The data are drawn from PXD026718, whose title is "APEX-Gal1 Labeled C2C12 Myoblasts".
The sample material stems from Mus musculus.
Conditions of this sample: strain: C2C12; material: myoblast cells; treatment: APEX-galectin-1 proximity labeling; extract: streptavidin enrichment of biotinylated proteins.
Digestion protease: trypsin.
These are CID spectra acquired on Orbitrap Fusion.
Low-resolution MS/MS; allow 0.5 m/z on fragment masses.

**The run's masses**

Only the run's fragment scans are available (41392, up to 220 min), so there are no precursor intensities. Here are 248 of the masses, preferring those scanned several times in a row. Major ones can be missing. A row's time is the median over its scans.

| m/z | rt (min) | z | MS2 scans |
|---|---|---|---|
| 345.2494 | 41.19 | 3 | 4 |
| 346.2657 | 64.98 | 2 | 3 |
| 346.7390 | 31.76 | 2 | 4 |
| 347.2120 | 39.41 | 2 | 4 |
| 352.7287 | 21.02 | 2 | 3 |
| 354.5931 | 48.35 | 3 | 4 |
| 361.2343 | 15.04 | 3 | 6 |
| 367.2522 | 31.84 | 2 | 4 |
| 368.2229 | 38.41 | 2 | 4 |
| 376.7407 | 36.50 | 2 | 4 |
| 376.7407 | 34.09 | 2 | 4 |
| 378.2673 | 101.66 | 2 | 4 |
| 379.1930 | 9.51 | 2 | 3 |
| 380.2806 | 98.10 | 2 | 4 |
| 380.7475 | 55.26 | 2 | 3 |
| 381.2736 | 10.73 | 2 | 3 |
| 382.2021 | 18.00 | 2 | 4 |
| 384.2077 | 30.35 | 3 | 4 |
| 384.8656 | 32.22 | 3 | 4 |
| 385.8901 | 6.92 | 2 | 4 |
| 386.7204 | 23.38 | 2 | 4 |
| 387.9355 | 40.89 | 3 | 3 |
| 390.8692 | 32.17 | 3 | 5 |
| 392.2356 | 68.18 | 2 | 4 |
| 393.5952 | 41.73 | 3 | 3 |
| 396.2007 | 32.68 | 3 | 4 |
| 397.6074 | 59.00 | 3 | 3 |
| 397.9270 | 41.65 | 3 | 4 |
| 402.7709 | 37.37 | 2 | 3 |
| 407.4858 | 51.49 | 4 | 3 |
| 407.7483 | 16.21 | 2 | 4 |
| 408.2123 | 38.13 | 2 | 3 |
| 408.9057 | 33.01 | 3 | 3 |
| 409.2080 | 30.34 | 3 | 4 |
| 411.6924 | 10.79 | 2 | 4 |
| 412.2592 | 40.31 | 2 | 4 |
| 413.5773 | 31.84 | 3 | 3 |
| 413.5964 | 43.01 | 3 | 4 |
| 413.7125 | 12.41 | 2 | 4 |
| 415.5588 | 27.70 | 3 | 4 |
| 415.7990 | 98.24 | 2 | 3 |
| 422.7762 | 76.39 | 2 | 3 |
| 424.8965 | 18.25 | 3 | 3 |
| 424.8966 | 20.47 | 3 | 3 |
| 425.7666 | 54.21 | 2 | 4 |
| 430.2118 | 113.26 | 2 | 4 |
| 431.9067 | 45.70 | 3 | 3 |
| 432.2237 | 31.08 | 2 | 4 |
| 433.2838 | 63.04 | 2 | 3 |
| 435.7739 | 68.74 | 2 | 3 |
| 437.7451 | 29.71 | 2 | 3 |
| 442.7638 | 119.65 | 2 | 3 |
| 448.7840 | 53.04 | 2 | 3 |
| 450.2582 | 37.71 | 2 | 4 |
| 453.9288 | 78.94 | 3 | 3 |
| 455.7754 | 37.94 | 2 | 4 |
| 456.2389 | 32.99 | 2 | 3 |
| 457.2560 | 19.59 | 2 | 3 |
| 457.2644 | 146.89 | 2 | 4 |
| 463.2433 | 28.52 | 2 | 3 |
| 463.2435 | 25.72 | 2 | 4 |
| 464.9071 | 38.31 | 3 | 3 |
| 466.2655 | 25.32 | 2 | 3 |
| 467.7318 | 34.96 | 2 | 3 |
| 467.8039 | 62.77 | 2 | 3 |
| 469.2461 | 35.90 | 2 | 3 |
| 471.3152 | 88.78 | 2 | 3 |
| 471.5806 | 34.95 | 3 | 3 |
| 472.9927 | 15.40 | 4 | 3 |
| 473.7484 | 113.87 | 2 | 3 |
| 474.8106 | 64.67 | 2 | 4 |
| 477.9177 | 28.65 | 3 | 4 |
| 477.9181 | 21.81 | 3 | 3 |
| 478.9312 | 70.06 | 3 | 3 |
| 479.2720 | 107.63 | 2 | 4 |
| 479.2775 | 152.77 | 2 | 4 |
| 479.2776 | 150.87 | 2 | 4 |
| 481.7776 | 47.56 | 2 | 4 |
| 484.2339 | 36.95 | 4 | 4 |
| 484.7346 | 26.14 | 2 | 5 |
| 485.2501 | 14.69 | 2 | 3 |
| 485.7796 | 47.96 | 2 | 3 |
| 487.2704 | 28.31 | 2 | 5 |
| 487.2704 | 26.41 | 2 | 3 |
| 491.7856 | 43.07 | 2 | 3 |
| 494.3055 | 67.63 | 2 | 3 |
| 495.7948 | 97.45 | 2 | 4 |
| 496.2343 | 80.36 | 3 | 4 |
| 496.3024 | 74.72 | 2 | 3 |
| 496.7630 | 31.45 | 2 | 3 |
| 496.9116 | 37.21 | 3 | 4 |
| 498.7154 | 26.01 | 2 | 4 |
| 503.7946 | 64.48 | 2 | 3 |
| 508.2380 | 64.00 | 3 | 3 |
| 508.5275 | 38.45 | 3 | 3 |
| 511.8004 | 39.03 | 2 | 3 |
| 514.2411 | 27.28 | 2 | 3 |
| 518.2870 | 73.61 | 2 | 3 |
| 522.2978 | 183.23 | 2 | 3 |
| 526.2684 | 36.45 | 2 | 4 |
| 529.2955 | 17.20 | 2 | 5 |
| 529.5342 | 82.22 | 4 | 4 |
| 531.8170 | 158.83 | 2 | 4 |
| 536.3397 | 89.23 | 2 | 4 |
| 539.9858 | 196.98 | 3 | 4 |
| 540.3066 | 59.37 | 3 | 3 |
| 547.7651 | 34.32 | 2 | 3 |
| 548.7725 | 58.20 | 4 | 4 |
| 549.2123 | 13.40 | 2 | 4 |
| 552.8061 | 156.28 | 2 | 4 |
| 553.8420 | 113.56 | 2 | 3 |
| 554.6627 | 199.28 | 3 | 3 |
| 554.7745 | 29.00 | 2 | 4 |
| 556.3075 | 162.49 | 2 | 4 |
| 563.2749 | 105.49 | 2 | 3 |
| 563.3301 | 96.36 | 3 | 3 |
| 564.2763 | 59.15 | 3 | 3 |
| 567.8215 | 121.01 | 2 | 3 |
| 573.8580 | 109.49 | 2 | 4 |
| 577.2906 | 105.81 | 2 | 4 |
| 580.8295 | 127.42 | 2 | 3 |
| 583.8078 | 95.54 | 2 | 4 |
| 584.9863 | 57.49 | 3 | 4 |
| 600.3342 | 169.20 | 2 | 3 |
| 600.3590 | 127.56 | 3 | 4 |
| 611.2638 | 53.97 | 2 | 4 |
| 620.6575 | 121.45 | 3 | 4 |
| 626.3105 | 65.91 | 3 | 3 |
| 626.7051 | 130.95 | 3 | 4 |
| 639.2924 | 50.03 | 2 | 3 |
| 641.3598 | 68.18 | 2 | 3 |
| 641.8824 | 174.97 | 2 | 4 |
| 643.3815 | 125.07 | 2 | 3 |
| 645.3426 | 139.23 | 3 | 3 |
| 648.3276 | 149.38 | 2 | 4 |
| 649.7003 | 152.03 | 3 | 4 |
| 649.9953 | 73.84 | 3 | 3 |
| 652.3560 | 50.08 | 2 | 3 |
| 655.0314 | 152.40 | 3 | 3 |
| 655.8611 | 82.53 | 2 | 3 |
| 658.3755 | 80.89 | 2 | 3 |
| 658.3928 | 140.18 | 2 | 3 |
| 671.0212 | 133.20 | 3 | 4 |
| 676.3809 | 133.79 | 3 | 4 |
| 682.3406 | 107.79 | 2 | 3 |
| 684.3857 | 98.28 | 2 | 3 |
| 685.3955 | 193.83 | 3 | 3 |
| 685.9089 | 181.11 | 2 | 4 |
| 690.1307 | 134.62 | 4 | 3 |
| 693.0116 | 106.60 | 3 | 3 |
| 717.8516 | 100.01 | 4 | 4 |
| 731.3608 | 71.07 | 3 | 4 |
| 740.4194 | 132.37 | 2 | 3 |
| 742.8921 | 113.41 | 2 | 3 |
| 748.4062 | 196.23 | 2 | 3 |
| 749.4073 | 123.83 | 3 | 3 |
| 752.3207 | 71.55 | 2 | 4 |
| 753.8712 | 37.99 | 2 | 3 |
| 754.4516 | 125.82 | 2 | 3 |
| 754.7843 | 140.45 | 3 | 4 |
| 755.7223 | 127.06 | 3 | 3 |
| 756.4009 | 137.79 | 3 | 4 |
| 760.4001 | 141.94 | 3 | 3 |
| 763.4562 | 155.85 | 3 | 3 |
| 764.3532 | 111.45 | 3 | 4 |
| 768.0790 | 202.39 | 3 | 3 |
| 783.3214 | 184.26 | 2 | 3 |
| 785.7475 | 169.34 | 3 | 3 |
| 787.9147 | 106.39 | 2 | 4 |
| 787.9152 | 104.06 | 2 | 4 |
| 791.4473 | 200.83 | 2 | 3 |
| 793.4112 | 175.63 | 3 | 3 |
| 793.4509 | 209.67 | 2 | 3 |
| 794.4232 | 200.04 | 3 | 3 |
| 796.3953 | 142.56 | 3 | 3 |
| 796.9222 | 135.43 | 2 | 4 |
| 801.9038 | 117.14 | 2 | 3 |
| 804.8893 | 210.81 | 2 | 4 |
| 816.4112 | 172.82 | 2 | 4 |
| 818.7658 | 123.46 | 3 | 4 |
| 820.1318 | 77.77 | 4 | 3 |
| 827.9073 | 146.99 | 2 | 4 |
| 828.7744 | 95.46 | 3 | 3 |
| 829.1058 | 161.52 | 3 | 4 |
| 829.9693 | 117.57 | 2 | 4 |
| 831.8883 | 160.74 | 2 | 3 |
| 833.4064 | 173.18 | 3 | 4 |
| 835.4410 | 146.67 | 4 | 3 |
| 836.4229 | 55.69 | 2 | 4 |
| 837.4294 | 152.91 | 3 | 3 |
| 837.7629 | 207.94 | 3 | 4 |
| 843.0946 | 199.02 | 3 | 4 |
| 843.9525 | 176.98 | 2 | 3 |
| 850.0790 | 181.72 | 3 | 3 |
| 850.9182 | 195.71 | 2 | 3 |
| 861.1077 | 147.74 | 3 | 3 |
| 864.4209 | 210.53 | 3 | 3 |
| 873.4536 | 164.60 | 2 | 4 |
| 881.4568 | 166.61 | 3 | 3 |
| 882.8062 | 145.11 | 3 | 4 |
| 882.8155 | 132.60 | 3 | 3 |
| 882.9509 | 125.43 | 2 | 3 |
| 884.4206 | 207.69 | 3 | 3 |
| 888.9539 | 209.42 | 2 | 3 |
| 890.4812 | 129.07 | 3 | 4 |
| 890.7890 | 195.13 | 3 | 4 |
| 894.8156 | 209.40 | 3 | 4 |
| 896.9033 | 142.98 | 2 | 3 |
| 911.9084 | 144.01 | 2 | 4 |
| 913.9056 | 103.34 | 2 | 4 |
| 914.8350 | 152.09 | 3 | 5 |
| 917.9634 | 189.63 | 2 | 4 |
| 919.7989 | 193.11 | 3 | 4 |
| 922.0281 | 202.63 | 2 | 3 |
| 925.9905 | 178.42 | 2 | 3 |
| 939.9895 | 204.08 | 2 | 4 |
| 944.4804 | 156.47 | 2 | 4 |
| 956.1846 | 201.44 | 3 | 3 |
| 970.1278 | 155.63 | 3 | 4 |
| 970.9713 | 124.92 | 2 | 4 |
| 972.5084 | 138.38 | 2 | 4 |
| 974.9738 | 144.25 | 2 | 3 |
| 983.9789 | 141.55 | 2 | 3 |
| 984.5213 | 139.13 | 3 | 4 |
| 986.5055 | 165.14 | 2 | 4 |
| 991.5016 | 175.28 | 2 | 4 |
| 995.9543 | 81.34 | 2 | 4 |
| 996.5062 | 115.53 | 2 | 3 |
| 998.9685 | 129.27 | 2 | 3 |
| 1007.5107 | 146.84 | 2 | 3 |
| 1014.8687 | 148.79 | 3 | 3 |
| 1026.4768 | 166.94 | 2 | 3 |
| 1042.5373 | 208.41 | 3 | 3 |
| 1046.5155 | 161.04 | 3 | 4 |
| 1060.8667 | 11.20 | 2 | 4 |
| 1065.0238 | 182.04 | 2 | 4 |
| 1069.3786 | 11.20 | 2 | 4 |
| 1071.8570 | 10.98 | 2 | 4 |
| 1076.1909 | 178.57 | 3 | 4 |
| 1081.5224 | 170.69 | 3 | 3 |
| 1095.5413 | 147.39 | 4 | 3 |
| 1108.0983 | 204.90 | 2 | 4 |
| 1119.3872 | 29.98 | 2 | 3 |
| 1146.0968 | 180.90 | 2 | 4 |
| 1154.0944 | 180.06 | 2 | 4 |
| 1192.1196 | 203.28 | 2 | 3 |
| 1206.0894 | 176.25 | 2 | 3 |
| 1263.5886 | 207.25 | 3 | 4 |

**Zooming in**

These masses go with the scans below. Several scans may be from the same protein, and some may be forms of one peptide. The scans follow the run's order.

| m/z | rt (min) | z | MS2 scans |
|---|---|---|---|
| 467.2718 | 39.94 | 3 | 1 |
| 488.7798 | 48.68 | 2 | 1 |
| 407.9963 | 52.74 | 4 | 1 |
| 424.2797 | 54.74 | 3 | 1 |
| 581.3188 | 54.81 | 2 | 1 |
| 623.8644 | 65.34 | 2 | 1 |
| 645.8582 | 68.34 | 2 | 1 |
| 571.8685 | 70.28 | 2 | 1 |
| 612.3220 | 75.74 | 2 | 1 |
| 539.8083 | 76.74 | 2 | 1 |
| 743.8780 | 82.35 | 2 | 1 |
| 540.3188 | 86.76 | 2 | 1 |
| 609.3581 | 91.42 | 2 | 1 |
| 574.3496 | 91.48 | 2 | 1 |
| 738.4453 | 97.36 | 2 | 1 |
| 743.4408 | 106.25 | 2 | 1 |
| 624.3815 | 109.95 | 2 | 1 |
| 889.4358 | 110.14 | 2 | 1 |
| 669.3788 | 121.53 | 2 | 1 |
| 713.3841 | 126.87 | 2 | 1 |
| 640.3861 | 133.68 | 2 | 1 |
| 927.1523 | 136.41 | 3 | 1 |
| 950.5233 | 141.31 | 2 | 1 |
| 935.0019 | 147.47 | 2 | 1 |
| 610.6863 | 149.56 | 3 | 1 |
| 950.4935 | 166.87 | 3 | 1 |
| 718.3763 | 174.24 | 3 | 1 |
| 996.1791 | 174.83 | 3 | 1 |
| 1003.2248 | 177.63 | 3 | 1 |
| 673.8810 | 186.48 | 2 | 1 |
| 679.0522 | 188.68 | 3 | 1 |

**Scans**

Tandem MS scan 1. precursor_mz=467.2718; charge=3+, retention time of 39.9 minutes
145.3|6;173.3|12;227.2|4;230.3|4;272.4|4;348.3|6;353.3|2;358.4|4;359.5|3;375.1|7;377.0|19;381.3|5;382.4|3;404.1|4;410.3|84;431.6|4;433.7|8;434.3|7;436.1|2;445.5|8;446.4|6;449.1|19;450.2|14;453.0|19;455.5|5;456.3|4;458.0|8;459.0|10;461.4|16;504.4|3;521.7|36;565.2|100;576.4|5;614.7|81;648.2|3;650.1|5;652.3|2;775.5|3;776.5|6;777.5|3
Candidate peptides: {"TAVSHRPGAFK[TMT6plex]": "almost certain"}
Source protein: Myeloid-derived growth factor (Mydgf, Q9CPT4)
Peaks accounted for: {"b2": 173.3, "y8+++": 377.0, "y9+++": 410.3, "y6++": 453.0, "p-H2O+++": 461.4, "y7++": 521.7, "y8++": 565.2, "y3-H2O": 576.4, "y9++": 614.7, "y10++": 650.1, "b6": 652.3}

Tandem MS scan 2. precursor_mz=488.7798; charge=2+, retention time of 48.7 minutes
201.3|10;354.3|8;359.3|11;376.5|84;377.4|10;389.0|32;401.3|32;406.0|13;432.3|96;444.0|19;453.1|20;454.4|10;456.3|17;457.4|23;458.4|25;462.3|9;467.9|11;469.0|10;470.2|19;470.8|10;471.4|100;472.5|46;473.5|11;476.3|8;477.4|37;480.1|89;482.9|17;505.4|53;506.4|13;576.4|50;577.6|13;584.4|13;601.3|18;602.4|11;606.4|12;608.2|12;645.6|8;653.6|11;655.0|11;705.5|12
Candidate peptides: {"LSAEAEK[TMT6plex]": "almost certain"}
Source protein: Plectin (Plec, Q9QXS1)
Peaks accounted for: {"b2": 201.3, "y1-NH3": 359.3, "y1": 376.5, "y1 M+1": 377.4, "y5++": 389.0, "b4": 401.3, "y6++": 432.3, "p-H2O++": 480.1, "y2": 505.4, "y2 M+1": 506.4, "y3": 576.4, "y3 M+1": 577.6, "b6": 601.3, "y4": 705.5}

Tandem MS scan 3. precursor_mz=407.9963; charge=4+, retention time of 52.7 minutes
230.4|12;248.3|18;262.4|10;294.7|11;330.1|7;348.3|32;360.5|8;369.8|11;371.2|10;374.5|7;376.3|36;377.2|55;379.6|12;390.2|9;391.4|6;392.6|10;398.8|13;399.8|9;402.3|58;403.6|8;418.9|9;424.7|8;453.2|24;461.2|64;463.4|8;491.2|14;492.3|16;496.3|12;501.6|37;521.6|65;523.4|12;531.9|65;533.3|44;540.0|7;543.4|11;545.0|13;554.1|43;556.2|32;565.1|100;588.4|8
Compared with scan 1, this peptide measures about 229.16 Da heavier. Shared peaks include that scan's y6++, y7++, y8++ and y8+++. Moved by the same mass: that scan's b2 to 402.3.
Candidate peptides: {"[TMT6plex]-TAVSHRPGAFK[TMT6plex]": "highly likely"}
Source protein: Myeloid-derived growth factor (Mydgf, Q9CPT4)
Peaks accounted for: {"y2++": 262.4, "y7+++": 348.3, "y1": 376.3, "y8+++": 377.2, "b2": 402.3, "y6++": 453.2, "b3": 501.6, "y7++": 521.6, "y2": 523.4, "b9-H2O++": 545.0, "b9++": 554.1, "y8++": 565.1, "b4": 588.4}

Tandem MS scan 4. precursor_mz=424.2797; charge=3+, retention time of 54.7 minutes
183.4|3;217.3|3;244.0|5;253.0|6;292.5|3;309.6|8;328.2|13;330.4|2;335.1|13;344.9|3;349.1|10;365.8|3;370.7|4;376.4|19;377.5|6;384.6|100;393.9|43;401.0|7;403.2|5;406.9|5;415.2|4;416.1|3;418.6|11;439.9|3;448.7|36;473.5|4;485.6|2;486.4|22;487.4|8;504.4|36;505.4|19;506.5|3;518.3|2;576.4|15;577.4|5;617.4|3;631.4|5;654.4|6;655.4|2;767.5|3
Candidate peptides: {"K[TMT6plex]GPAAIQK[TMT6plex]": "about even", "[TMT6plex]-KGPAAIQK[TMT6plex]": "less likely"}
These differ only in where the modification sits.
Source protein: Keratin, type I cytoskeletal 9 (KRT9, P35527, Homo sapiens) (or a close relative), a common contaminant, if the peptide is right
Fragments explained for the leading candidate: {"b4++": 292.5, "y3++": 309.6, "b5++": 328.2, "y4++": 344.9, "y1": 376.4, "y1 M+1": 377.5, "b6++": 384.6, "b2": 415.2, "p-H2O+++": 418.6, "b7++": 448.7, "y2-H2O": 486.4, "y2": 504.4, "y3": 617.4, "b5": 654.4, "b5 M+1": 655.4, "b6": 767.5}

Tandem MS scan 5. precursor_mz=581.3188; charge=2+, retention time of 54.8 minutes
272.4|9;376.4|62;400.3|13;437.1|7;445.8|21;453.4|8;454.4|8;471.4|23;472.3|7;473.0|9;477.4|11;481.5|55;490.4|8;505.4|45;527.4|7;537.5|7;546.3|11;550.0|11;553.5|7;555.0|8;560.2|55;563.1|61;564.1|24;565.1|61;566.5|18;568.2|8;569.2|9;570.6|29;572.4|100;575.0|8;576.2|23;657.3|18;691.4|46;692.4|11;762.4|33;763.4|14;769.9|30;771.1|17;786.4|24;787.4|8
Candidate peptides: {"SLAQADAEK[TMT6plex]": "almost certain"}
Source protein: Plectin (Plec, Q9QXS1)
Peaks accounted for: {"y1": 376.4, "b4": 400.3, "y6++": 445.8, "b5-H2O": 453.4, "b5": 471.4, "b5 M+1": 472.3, "y7++": 481.5, "y2": 505.4, "b6-H2O": 568.2, "b6-NH3": 569.2, "p-H2O++": 572.4, "y3": 576.2, "b7": 657.3, "y4": 691.4, "y4 M+1": 692.4, "y5": 762.4, "y5 M+1": 763.4, "b8": 786.4, "b8 M+1": 787.4}

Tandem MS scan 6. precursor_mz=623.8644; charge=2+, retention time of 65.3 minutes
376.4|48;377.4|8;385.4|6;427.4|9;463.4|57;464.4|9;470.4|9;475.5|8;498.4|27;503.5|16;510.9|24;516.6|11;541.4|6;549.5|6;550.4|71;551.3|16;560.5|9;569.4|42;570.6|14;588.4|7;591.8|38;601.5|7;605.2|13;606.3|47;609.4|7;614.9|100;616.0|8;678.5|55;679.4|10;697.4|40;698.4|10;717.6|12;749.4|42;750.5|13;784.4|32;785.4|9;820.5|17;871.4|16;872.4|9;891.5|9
Candidate peptides: {"LLEAAAQSSK[TMT6plex]": "almost certain"}
Source protein: Plectin (Plec, Q9QXS1)
Peaks accounted for: {"y1": 376.4, "y1 M+1": 377.4, "b4": 427.4, "y2": 463.4, "y2 M+1": 464.4, "b5": 498.4, "y8++": 510.9, "a6": 541.4, "y3": 550.4, "b6": 569.4, "p-H2O++": 614.9, "y4": 678.5, "b7": 697.4, "b7 M+1": 698.4, "y5": 749.4, "y5 M+1": 750.5, "b8": 784.4, "b8 M+1": 785.4, "y6": 820.5, "b9": 871.4, "b9 M+1": 872.4, "y7": 891.5}

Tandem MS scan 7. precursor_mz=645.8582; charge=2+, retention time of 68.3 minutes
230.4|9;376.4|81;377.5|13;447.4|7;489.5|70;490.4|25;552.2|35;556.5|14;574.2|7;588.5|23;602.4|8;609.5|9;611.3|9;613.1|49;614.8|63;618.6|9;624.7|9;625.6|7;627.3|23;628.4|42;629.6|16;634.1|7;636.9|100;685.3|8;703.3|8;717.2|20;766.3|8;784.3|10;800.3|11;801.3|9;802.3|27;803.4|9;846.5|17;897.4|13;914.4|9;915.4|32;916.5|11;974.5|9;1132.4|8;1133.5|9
Candidate peptides: {"STQGAEEVLK[TMT6plex]": "almost certain"}
Source protein: Plectin (Plec, Q9QXS1)
Peaks accounted for: {"y1": 376.4, "y1 M+1": 377.5, "y2": 489.5, "y2 M+1": 490.4, "y8++": 552.2, "b6": 574.2, "y3": 588.5, "y9++": 602.4, "p-H2O++": 636.9, "b7-H2O": 685.3, "b7": 703.3, "b8-H2O": 784.3, "b8": 802.3, "b8 M+1": 803.4, "y5": 846.5, "b9-H2O": 897.4, "b9": 915.4, "b9 M+1": 916.5, "y7": 974.5}

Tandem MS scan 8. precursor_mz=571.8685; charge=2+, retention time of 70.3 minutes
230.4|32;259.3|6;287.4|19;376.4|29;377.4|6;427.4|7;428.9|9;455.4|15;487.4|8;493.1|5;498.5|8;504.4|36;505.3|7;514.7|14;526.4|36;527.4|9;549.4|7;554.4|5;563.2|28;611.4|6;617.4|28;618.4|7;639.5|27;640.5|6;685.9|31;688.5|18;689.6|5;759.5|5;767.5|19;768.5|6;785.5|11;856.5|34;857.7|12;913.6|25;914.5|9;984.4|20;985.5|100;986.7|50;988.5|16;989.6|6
Candidate peptides: {"[TMT6plex]-GPAAIQK[TMT6plex]": "almost certain"}
Source protein: Keratin, type I cytoskeletal 9 (KRT9, P35527, Homo sapiens) (or a close relative), a common contaminant
Peaks accounted for: {"a1": 259.3, "b1": 287.4, "y1": 376.4, "y1 M+1": 377.4, "a3": 427.4, "y6++": 428.9, "b3": 455.4, "y2-NH3": 487.4, "y2": 504.4, "y2 M+1": 505.3, "b4": 526.4, "b4 M+1": 527.4, "p-H2O++": 563.2, "a5": 611.4, "y3": 617.4, "y3 M+1": 618.4, "b5": 639.5, "b5 M+1": 640.5, "y4": 688.5, "y4 M+1": 689.6, "y5": 759.5, "b6": 767.5, "b6 M+1": 768.5, "y6": 856.5, "y6 M+1": 857.7}

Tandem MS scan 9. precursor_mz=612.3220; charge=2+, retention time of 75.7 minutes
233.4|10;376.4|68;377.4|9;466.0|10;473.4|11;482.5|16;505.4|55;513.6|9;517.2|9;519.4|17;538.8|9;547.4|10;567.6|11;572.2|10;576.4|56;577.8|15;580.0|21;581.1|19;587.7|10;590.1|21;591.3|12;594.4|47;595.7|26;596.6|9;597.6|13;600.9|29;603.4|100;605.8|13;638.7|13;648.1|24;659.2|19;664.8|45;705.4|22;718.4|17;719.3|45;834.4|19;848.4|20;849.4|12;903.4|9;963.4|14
Candidate peptides: {"FLEEEAEK[TMT6plex]": "almost certain"}
Source protein: Plectin (Plec, Q9QXS1)
Peaks accounted for: {"y1": 376.4, "y1 M+1": 377.4, "y6++": 482.5, "y2": 505.4, "b4": 519.4, "y7++": 538.8, "y3": 576.4, "p-H2O++": 603.4, "b5": 648.1, "y4": 705.4, "b6": 719.3, "y5": 834.4, "b7": 848.4, "b7 M+1": 849.4, "y6": 963.4}

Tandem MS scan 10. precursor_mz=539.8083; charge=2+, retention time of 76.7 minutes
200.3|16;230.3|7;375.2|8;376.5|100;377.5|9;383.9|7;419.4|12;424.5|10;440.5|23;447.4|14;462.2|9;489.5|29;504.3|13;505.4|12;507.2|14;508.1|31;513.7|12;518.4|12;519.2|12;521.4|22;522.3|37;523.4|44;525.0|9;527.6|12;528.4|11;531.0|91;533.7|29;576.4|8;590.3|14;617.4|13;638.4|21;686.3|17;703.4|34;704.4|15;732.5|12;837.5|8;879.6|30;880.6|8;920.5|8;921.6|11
Candidate peptides: {"AQFDQLK[TMT6plex]": "almost certain"}
Source protein: Plectin (Plec, Q9QXS1)
Peaks accounted for: {"b2": 200.3, "y1": 376.5, "y1 M+1": 377.5, "y5++": 440.5, "b4": 462.2, "y2": 489.5, "y6++": 504.3, "p-H2O++": 531.0, "b5": 590.3, "y3": 617.4, "b6-NH3": 686.3, "b6": 703.4, "b6 M+1": 704.4, "y4": 732.5, "y5": 879.6, "y5 M+1": 880.6}

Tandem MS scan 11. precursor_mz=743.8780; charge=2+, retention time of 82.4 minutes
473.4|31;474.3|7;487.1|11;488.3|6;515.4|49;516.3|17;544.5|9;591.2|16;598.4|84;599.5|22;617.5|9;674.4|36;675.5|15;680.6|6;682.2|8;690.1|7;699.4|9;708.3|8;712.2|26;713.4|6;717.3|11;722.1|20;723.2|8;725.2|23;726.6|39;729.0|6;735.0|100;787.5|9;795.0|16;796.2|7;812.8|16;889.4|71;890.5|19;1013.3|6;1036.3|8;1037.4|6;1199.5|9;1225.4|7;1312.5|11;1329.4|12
Candidate peptides: {"[TMT6plex]-SGNTQGDFYIR": "almost certain"}
Source protein: EGF-containing fibulin-like extracellular matrix protein 2 (Efemp2, Q9WVJ9)
Peaks accounted for: {"y4": 598.4, "y4 M+1": 599.5, "b5-H2O": 699.4, "b5": 717.3, "p-H2O++": 735.0, "b7": 889.4, "b7 M+1": 890.5, "b8": 1036.3, "b8 M+1": 1037.4, "b9": 1199.5, "b10": 1312.5}

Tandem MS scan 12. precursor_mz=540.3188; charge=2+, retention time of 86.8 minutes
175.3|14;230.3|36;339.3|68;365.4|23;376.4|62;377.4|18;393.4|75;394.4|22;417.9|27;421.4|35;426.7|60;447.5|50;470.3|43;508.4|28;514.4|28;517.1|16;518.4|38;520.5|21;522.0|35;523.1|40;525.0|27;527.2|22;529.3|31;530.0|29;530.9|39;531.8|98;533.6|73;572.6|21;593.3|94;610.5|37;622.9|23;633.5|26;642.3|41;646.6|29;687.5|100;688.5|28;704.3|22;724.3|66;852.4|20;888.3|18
Candidate peptides: {"LDLQYAK[TMT6plex]": "highly likely"}
Source protein: Plectin (Plec, Q9QXS1)
Peaks accounted for: {"y1": 376.4, "y1 M+1": 377.4, "y5++": 426.7, "y2": 447.5, "b4": 470.3, "y3": 610.5, "b5": 633.5, "b6": 704.3}

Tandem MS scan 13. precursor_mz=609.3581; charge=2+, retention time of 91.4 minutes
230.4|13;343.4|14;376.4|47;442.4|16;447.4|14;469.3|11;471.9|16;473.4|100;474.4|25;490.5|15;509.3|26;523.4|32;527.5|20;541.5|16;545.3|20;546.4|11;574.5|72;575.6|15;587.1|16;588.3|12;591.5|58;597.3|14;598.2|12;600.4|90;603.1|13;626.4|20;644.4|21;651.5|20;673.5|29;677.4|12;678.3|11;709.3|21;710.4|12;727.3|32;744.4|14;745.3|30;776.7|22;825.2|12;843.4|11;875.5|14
Candidate peptides: {"TVSWAVTPK[TMT6plex]": "almost certain"}
Source protein: Alpha-2-macroglobulin (A2M, Q7SIH1, Bos taurus), a common contaminant
Peaks accounted for: {"y1": 376.4, "y2": 473.4, "y7++": 509.3, "b5": 545.3, "y3": 574.5, "y3 M+1": 575.6, "p-H2O++": 600.4, "b6-H2O": 626.4, "b6": 644.4, "y4": 673.5, "b7": 745.3}

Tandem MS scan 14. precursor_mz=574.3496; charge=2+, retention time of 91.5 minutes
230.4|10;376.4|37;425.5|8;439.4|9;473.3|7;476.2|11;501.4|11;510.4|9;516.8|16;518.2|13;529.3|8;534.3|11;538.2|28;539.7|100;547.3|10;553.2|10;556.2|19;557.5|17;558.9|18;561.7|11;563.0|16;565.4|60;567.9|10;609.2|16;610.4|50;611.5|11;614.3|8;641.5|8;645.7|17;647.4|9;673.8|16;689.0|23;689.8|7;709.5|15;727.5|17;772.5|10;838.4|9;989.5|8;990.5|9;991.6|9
Candidate peptides: {"LPVEVAYK[TMT6plex]": "almost certain"}
Source protein: Plectin (Plec, Q9QXS1)
Peaks accounted for: {"y1": 376.4, "b4": 439.4, "b5": 538.2, "y2": 539.7, "p-H2O++": 565.4, "b6": 609.2, "y3": 610.4, "y3 M+1": 611.5, "y4": 709.5, "b7": 772.5, "y5": 838.4}

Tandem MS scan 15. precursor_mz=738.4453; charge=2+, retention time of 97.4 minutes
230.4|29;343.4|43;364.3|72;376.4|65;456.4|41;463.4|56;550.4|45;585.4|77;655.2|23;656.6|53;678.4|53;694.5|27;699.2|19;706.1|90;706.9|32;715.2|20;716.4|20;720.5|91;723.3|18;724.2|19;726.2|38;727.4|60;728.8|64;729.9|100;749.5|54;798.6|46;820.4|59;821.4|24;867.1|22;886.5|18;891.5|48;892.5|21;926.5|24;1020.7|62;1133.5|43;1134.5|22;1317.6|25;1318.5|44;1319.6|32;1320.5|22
Relative to scan 6, this peptide measures about 229.16 Da heavier. The peaks in common include scan 6's y1, y2, y3, y4, y5, y6 and y7. Shifted by that mass: scan 6's b4 to 656.6, b5 to 727.4, b6 to 798.6, b7 to 926.5.
Candidate peptides: {"[TMT6plex]-LLEAAAQSSK[TMT6plex]": "almost certain"}
Source protein: Plectin (Plec, Q9QXS1)
Peaks accounted for: {"b1": 343.4, "y1": 376.4, "b2": 456.4, "y2": 463.4, "y3": 550.4, "b3": 585.4, "b4": 656.6, "y4": 678.4, "b5": 727.4, "p-H2O++": 729.9, "y5": 749.5, "b6": 798.6, "y6": 820.4, "y6 M+1": 821.4, "y7": 891.5, "y7 M+1": 892.5, "b7": 926.5, "y8": 1020.7, "y9": 1133.5, "y9 M+1": 1134.5}

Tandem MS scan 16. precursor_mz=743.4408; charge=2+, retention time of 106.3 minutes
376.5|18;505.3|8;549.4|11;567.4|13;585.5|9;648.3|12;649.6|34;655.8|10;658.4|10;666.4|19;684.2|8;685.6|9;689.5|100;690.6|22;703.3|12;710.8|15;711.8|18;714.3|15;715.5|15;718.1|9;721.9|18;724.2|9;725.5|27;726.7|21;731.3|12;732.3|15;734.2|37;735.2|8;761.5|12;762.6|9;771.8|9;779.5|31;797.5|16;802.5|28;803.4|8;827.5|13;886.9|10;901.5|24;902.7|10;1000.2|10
Candidate peptides: {"STPVTVVLPDTK[TMT6plex]": "almost certain"}
Source protein: 116 kDa U5 small nuclear ribonucleoprotein component (Eftud2, O08810)
Peaks accounted for: {"b6-H2O": 567.4, "b6": 585.5, "y10++": 649.6, "b7-H2O": 666.4, "b7": 684.2, "y4": 689.5, "y4 M+1": 690.6, "p-H2O++": 734.2, "b8-H2O": 779.5, "b8": 797.5, "y5": 802.5, "y5 M+1": 803.4, "y6": 901.5, "y6 M+1": 902.7}

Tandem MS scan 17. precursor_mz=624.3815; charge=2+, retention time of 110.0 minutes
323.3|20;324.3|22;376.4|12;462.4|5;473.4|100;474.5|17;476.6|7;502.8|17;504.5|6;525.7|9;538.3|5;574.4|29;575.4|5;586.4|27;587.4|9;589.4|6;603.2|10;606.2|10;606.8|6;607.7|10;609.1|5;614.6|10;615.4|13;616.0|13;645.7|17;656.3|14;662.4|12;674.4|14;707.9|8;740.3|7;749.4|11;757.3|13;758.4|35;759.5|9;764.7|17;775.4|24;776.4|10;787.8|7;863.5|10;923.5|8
Candidate peptides: {"ATVLNYLPK[TMT6plex]": "almost certain"}
Source protein: Alpha-2-macroglobulin (A2M, Q7SIH1, Bos taurus), a common contaminant
Peaks accounted for: {"y1": 376.4, "y2": 473.4, "y2 M+1": 474.5, "y7++": 538.3, "y3": 586.4, "y3 M+1": 587.4, "p-H2O++": 615.4, "b6": 662.4, "y4": 749.4, "b7-NH3": 758.4, "b7-NH3 M+1": 759.5, "b7": 775.4, "b7 M+1": 776.4, "y5": 863.5}

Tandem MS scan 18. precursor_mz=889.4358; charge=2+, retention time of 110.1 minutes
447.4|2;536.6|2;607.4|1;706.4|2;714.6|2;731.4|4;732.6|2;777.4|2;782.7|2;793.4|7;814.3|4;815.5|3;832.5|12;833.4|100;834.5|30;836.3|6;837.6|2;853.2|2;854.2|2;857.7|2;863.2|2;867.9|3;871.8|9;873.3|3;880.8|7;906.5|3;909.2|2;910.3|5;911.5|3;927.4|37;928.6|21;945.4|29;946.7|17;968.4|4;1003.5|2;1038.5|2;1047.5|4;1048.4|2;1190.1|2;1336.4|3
Candidate peptides: {"DVNEC[Carbamidomethyl]LTIPEAC[Carbamidomethyl]K[TMT6plex]": "almost certain"}
Source protein: EGF-containing fibulin-like extracellular matrix protein 2 (Efemp2, Q9WVJ9)
Peaks accounted for: {"y3": 607.4, "b6": 731.4, "b6 M+1": 732.6, "b7-H2O": 814.3, "b7": 832.5, "y5": 833.4, "y5 M+1": 834.5, "b8-H2O": 927.4, "b8": 945.4, "y7": 1047.5, "y7 M+1": 1048.4}

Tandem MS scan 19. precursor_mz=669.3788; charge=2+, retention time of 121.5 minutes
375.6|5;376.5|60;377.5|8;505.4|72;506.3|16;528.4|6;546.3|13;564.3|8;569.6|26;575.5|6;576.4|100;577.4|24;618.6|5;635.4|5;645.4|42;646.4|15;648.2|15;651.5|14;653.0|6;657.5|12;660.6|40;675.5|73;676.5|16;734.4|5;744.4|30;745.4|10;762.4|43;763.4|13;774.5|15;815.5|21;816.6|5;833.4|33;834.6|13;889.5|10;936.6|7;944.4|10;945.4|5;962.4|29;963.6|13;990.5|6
Candidate peptides: {"SLFTDVVAEK[TMT6plex]": "almost certain"}
Source protein: Alpha-2-macroglobulin (A2M, Q7SIH1, Bos taurus), a common contaminant
Peaks accounted for: {"y1": 376.5, "y1 M+1": 377.5, "y2": 505.4, "y2 M+1": 506.3, "b5-H2O": 546.3, "b5": 564.3, "y8++": 569.6, "y3": 576.4, "y3 M+1": 577.4, "a6": 635.4, "b6-H2O": 645.4, "b6-H2O M+1": 646.4, "y4-H2O": 657.5, "p-H2O++": 660.6, "y4": 675.5, "y4 M+1": 676.5, "a7": 734.4, "b7-H2O": 744.4, "b7-H2O M+1": 745.4, "b7": 762.4, "b7 M+1": 763.4, "y5": 774.5, "b8-H2O": 815.5, "b8-H2O M+1": 816.6, "b8": 833.4, "b8 M+1": 834.6, "y6": 889.5, "b9-H2O": 944.4, "b9-H2O M+1": 945.4, "b9": 962.4, "b9 M+1": 963.6, "y7": 990.5}

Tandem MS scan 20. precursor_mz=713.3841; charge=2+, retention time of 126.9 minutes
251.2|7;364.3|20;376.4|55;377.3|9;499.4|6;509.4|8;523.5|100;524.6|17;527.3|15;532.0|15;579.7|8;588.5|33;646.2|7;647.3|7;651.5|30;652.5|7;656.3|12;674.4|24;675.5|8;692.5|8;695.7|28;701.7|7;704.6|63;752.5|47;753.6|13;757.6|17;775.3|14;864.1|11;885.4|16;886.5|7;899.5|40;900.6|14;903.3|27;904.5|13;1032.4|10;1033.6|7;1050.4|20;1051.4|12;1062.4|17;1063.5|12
Candidate peptides: {"SYLYFTQFK[TMT6plex]": "almost certain"}
Source protein: Myeloid-derived growth factor (Mydgf, Q9CPT4)
Peaks accounted for: {"b2": 251.2, "b3": 364.3, "y1": 376.4, "y1 M+1": 377.3, "a4": 499.4, "b4-H2O": 509.4, "y2": 523.5, "y2 M+1": 524.6, "b4": 527.3, "y6++": 532.0, "y7++": 588.5, "y3": 651.5, "y3 M+1": 652.5, "b5-H2O": 656.3, "b5": 674.4, "b5 M+1": 675.5, "p-H2O++": 704.6, "y4": 752.5, "y4 M+1": 753.6, "b6": 775.3, "b7-H2O": 885.4, "y5": 899.5, "y5 M+1": 900.6, "b7": 903.3, "b7 M+1": 904.5, "b8-H2O": 1032.4, "b8": 1050.4, "b8 M+1": 1051.4, "y6": 1062.4, "y6 M+1": 1063.5}

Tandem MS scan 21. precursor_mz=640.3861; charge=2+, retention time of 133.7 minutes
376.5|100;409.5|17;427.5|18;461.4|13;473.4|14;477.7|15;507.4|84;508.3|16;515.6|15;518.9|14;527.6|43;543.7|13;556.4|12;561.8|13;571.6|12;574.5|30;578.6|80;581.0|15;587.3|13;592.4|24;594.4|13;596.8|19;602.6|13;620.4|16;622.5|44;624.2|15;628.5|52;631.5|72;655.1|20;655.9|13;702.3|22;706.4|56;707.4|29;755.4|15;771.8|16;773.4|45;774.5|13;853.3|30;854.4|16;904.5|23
Candidate peptides: {"LISLFQAMK[TMT6plex]": "almost certain"}
Source protein: Plectin (Plec, Q9QXS1)
Peaks accounted for: {"y1": 376.5, "y5++ or b4": 427.5, "y2": 507.4, "y2 M+1": 508.3, "y7++": 527.6, "b5-H2O": 556.4, "b5": 574.5, "y3": 578.6, "p-H2O++": 631.5, "b6": 702.3, "y4": 706.4, "y4 M+1": 707.4, "b7": 773.4, "b7 M+1": 774.5, "y5": 853.3, "y5 M+1": 854.4, "b8": 904.5}

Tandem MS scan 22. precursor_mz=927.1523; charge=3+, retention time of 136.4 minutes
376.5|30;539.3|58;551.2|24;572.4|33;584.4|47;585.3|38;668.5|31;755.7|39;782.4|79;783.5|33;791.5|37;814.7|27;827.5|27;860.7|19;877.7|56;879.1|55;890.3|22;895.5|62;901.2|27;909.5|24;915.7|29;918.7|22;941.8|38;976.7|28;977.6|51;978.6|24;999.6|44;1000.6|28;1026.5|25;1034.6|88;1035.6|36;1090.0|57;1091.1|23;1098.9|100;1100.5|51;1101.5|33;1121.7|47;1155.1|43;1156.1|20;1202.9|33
Candidate peptides: {"LEDLLQDAQDEK[TMT6plex]EQLNEYK[TMT6plex]": "almost certain"}
Source protein: Plectin (Plec, Q9QXS1)
Peaks accounted for: {"y1": 376.5, "y2": 539.3, "b5": 584.4, "y3": 668.5, "y8++": 755.7, "y4": 782.4, "y4 M+1": 783.5, "b12++": 814.7, "b7": 827.5, "y10++": 877.7, "b13++": 879.1, "y5": 895.5, "y11++": 941.8, "b15++": 999.6, "b9": 1026.5, "y13++": 1034.6, "y14++": 1098.9, "y15++": 1155.1, "b18++": 1202.9}

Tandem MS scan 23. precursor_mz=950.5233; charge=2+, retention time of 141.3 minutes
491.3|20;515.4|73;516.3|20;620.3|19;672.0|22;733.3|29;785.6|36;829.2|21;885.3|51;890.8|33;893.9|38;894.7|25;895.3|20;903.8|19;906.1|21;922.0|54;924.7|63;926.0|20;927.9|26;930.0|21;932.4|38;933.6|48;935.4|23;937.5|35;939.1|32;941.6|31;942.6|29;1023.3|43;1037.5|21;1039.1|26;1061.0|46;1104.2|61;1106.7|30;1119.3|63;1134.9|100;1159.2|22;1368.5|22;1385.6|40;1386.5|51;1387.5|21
Candidate peptides: unidentified

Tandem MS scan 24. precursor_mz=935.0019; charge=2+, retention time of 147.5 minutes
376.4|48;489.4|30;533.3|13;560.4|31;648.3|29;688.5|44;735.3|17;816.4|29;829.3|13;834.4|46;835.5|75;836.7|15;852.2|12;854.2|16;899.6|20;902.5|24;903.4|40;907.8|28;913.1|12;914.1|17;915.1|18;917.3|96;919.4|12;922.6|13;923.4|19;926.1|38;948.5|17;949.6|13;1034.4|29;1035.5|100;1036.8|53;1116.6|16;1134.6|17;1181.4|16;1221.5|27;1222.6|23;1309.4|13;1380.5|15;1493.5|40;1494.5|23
Candidate peptides: {"DPYSGQSVSLFQALK[TMT6plex]": "almost certain"}
Source protein: Plectin (Plec, Q9QXS1)
Peaks accounted for: {"y1": 376.4, "y2": 489.4, "y3": 560.4, "b6": 648.3, "y4": 688.5, "b7": 735.3, "b8-H2O": 816.4, "y13++": 829.3, "b8": 834.4, "y5": 835.5, "y5 M+1": 836.7, "b9-H2O": 903.4, "p-H2O++": 926.1, "y6": 948.5, "y6 M+1": 949.6, "b10": 1034.4, "y7": 1035.5, "y8": 1134.6, "b11": 1181.4, "y9": 1221.5, "y9 M+1": 1222.6, "b12": 1309.4, "b13": 1380.5, "b14 or y12": 1493.5}

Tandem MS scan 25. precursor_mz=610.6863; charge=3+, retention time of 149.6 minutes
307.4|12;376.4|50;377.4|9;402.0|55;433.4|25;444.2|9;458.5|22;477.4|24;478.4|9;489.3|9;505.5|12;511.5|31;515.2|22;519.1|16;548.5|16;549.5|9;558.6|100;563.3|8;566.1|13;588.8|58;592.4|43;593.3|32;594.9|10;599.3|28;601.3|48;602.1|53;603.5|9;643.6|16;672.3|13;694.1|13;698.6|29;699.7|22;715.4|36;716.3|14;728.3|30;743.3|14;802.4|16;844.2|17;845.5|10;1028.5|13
Candidate peptides: {"SDQLTGLSLLPLSEK[TMT6plex]": "almost certain"}
Source protein: Plectin (Plec, Q9QXS1)
Peaks accounted for: {"y1": 376.4, "y1 M+1": 377.4, "b8++ or y5++": 402.0, "b4": 444.2, "b9++ or y6++": 458.5, "y7++ or b10++": 515.2, "y8++": 558.6, "b11++": 563.3, "y3": 592.4, "y10++": 643.6, "y11++": 694.1, "b7": 715.4, "b7 M+1": 716.3, "b8 or y5": 802.4, "b10 or y7": 1028.5}

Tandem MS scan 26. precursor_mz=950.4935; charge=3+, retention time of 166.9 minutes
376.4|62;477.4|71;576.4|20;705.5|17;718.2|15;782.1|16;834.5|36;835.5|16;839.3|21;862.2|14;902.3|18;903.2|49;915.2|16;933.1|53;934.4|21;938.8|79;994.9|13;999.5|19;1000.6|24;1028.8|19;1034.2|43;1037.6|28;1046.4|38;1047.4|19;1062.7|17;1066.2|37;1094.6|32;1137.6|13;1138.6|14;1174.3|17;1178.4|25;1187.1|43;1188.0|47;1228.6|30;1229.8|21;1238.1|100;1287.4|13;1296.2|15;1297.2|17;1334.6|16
Candidate peptides: {"SQVMDEATALQLQEGLTSIEEVTK[TMT6plex]": "almost certain"}
Source protein: Plectin (Plec, Q9QXS1)
Peaks accounted for: {"y1": 376.4, "y2": 477.4, "y3": 576.4, "y4": 705.5, "y11++": 718.2, "y12++": 782.1, "y5": 834.5, "y5 M+1": 835.5, "b8": 862.2, "y14++": 902.3, "b9-H2O": 915.2, "y16++": 994.9, "b19-H2O++": 999.5, "b10": 1046.4, "b10 M+1": 1047.4, "b21++": 1137.6, "b11": 1174.3, "b22++": 1187.1, "b23-H2O++": 1228.6, "b23++": 1238.1}

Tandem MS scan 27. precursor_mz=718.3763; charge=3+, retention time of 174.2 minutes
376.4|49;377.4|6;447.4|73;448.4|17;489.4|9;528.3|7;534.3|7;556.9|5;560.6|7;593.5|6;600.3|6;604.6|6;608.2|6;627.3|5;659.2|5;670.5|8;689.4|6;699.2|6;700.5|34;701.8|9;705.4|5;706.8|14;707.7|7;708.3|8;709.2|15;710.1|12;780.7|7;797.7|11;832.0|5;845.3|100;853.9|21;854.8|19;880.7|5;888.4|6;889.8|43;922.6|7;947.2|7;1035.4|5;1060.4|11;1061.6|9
Candidate peptides: {"[TMT6plex]-GC[Carbamidomethyl]QFLGPAM[Oxidation]QEEALK[TMT6plex]": "highly likely"}
Source protein: Roquin-1 (Rc3h1, Q4VGL6) (or a close relative)
Peaks accounted for: {"y1": 376.4, "y1 M+1": 377.4, "b2": 447.4, "b2 M+1": 448.4, "y2": 489.4, "y3": 560.6, "b9++": 604.6, "y4": 689.4, "b4-NH3": 705.4, "b12++": 797.7, "y13-H2O++": 845.3, "y13++": 853.9, "b14++": 889.8}

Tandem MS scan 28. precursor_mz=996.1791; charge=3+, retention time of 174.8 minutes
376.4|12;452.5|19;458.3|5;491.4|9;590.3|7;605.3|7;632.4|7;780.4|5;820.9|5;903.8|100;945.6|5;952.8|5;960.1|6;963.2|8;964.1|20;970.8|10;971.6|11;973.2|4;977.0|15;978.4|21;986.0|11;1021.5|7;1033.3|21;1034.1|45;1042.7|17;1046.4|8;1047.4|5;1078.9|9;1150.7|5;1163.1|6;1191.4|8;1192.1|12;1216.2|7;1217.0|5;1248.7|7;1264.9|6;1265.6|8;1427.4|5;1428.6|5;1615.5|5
Candidate peptides: {"SIWAFGPDATGPNILVDDTLPSEVDK[TMT6plex]": "highly likely"}
Source protein: 116 kDa U5 small nuclear ribonucleoprotein component (Eftud2, O08810)
Peaks accounted for: {"y1": 376.4, "y6++": 452.5, "b4": 458.3, "y2": 491.4, "y3": 590.3, "b5": 605.3, "y12++": 780.4, "y6": 903.8, "b9": 945.6, "y16++": 970.8, "b19-H2O++": 977.0, "b19++": 986.0, "y17++": 1021.5, "b20++": 1042.7, "b10": 1046.4, "b10 M+1": 1047.4, "y20++": 1163.1, "y21++": 1192.1, "b24++": 1248.7, "y22++": 1265.6}

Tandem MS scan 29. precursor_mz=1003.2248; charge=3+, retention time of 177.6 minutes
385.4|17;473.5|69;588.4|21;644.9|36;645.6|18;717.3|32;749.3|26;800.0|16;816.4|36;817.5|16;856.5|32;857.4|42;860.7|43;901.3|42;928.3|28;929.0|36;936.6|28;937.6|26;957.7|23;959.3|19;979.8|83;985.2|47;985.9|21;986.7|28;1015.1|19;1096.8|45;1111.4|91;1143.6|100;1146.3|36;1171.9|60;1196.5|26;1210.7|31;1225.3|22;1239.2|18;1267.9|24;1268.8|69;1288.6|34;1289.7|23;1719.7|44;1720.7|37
Candidate peptides: {"IVLLDESFHPLNELVPLVYVEDPK[TMT6plex]": "highly likely"}
Source protein: Alpha-2-macroglobulin (A2M, Q7SIH1, Bos taurus), a common contaminant
Peaks accounted for: {"y2": 473.5, "y3": 588.4, "y9++": 644.9, "y4": 717.3, "y5": 816.4, "y5 M+1": 817.5, "y20+++": 857.4, "b15++": 860.7, "y14++": 929.0, "b18++": 1015.1, "b19++": 1096.8, "b20++": 1146.3, "b21++": 1210.7, "b22++": 1267.9, "y9": 1288.6, "y9 M+1": 1289.7, "b15": 1719.7, "b15 M+1": 1720.7}

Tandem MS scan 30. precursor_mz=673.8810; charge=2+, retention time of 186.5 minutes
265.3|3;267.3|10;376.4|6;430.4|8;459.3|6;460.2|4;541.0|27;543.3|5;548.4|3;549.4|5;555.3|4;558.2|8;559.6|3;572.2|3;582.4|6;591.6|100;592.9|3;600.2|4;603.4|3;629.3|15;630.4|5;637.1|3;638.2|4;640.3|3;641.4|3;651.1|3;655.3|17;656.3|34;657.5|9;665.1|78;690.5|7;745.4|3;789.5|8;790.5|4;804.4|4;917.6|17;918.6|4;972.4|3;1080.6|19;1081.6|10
Candidate peptides: {"[TMT6plex]-LTVFVGAYTF": "almost certain"}
Source protein: EGF-containing fibulin-like extracellular matrix protein 2 (Efemp2, Q9WVJ9)
Peaks accounted for: {"y2": 267.3, "y3": 430.4, "b3": 543.3, "y5": 558.2, "p-H2O++": 665.1, "b4": 690.5, "b5": 789.5, "b5 M+1": 790.5, "y7": 804.4, "b7": 917.6, "b7 M+1": 918.6, "b8": 1080.6, "b8 M+1": 1081.6}

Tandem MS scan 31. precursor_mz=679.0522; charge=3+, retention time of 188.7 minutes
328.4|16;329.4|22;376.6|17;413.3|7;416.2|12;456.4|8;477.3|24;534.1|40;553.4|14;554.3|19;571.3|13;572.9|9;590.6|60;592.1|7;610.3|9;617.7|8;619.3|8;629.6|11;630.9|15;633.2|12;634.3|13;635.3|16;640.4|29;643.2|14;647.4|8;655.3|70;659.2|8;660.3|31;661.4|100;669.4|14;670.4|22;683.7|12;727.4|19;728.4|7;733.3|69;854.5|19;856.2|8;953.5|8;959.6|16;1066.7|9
Candidate peptides: {"[TMT6plex]-VPAGNWVLIEGVDQPIV": "almost certain"}
Source protein: 116 kDa U5 small nuclear ribonucleoprotein component (Eftud2, O08810)
Peaks accounted for: {"y3": 328.4, "b1": 329.4, "y4": 456.4, "b8++": 534.1, "y5-H2O": 553.4, "b4 or y5-NH3": 554.3, "y5": 571.3, "b9++": 590.6, "a5": 640.4, "b10++": 655.3, "y6": 670.4, "b11++": 683.7, "y7": 727.4, "y7 M+1": 728.4, "b12++": 733.3, "b6 or b14++": 854.5, "y8": 856.2, "b7": 953.5, "b16++": 959.6, "b8": 1066.7}

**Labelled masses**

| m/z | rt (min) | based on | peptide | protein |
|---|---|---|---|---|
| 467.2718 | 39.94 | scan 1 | TAVSHRPGAFK[TMT6plex] | Mydgf |
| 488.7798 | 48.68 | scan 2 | LSAEAEK[TMT6plex] | Plec |
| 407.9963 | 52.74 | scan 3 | [TMT6plex]-TAVSHRPGAFK[TMT6plex] | Mydgf |
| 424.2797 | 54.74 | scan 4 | K[TMT6plex]GPAAIQK[TMT6plex] (uncertain) | KRT9 of Homo sapiens (or a close relative), a contaminant, if the peptide is right |
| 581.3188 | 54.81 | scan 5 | SLAQADAEK[TMT6plex] | Plec |
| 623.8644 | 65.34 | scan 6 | LLEAAAQSSK[TMT6plex] | Plec |
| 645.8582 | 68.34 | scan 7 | STQGAEEVLK[TMT6plex] | Plec |
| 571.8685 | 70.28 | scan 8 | [TMT6plex]-GPAAIQK[TMT6plex] | KRT9 of Homo sapiens (or a close relative), a contaminant |
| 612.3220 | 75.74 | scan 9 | FLEEEAEK[TMT6plex] | Plec |
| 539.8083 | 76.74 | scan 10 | AQFDQLK[TMT6plex] | Plec |
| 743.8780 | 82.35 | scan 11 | [TMT6plex]-SGNTQGDFYIR | Efemp2 |
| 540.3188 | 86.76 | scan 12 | LDLQYAK[TMT6plex] | Plec |
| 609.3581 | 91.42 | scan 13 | TVSWAVTPK[TMT6plex] | A2M of Bos taurus, a contaminant |
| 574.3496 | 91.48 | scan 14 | LPVEVAYK[TMT6plex] | Plec |
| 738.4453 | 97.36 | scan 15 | [TMT6plex]-LLEAAAQSSK[TMT6plex] | Plec |
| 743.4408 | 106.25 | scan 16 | STPVTVVLPDTK[TMT6plex] | Eftud2 |
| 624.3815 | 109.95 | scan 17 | ATVLNYLPK[TMT6plex] | A2M of Bos taurus, a contaminant |
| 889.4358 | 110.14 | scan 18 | DVNEC[Carbamidomethyl]LTIPEAC[Carbamidomethyl]K[TMT6plex] | Efemp2 |
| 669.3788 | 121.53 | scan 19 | SLFTDVVAEK[TMT6plex] | A2M of Bos taurus, a contaminant |
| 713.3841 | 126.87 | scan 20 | SYLYFTQFK[TMT6plex] | Mydgf |
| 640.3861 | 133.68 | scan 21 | LISLFQAMK[TMT6plex] | Plec |
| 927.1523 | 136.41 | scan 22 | LEDLLQDAQDEK[TMT6plex]EQLNEYK[TMT6plex] | Plec |
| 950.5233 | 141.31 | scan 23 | unknown | - |
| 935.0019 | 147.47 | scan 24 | DPYSGQSVSLFQALK[TMT6plex] | Plec |
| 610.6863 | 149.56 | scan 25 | SDQLTGLSLLPLSEK[TMT6plex] | Plec |
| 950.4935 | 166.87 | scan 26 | SQVMDEATALQLQEGLTSIEEVTK[TMT6plex] | Plec |
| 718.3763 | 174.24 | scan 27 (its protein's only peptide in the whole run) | [TMT6plex]-GC[Carbamidomethyl]QFLGPAM[Oxidation]QEEALK[TMT6plex] | Rc3h1 (or a close relative) (rests on one peptide) |
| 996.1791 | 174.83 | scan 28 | SIWAFGPDATGPNILVDDTLPSEVDK[TMT6plex] | Eftud2 |
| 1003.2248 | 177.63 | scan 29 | IVLLDESFHPLNELVPLVYVEDPK[TMT6plex] | A2M of Bos taurus, a contaminant |
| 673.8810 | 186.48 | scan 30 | [TMT6plex]-LTVFVGAYTF | Efemp2 |
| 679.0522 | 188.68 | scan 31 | [TMT6plex]-VPAGNWVLIEGVDQPIV | Eftud2 |

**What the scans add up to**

- Scans 1, 3 and 20: 2 peptides of Myeloid-derived growth factor (Mydgf, Q9CPT4). These scans cover residues 94-102 and 139-149 of its 166 residues.
- Scans 2, 5, 6, 7, 9, 10, 12, 14, 15, 21, 22, 24, 25 and 26: 13 peptides of Plectin (Plec, Q9QXS1). These scans cover residues 742-748, 905-923, 1188-1194, 1242-1251, 1801-1809, 2410-2417, 3251-3265, 3345-3359, 3470-3476, 4044-4067, 4166-4174, 4205-4212 and 4607-4616 of its 4691 residues.
- Scans 11, 18 and 30: 3 peptides of EGF-containing fibulin-like extracellular matrix protein 2 (Efemp2, Q9WVJ9). These scans cover residues 54-66, 380-390 and 434-443 of its 443 residues.
- Scans 13, 17, 19 and 29: 4 peptides of Alpha-2-macroglobulin (A2M, Q7SIH1, Bos taurus), a common contaminant. These scans cover residues 72-81, 148-171, 814-822 and 856-864 of its 1510 residues.
- Scans 16, 28 and 31: 3 peptides of 116 kDa U5 small nuclear ribonucleoprotein component (Eftud2, O08810). These scans cover residues 182-193, 543-559 and 730-755 of its 971 residues.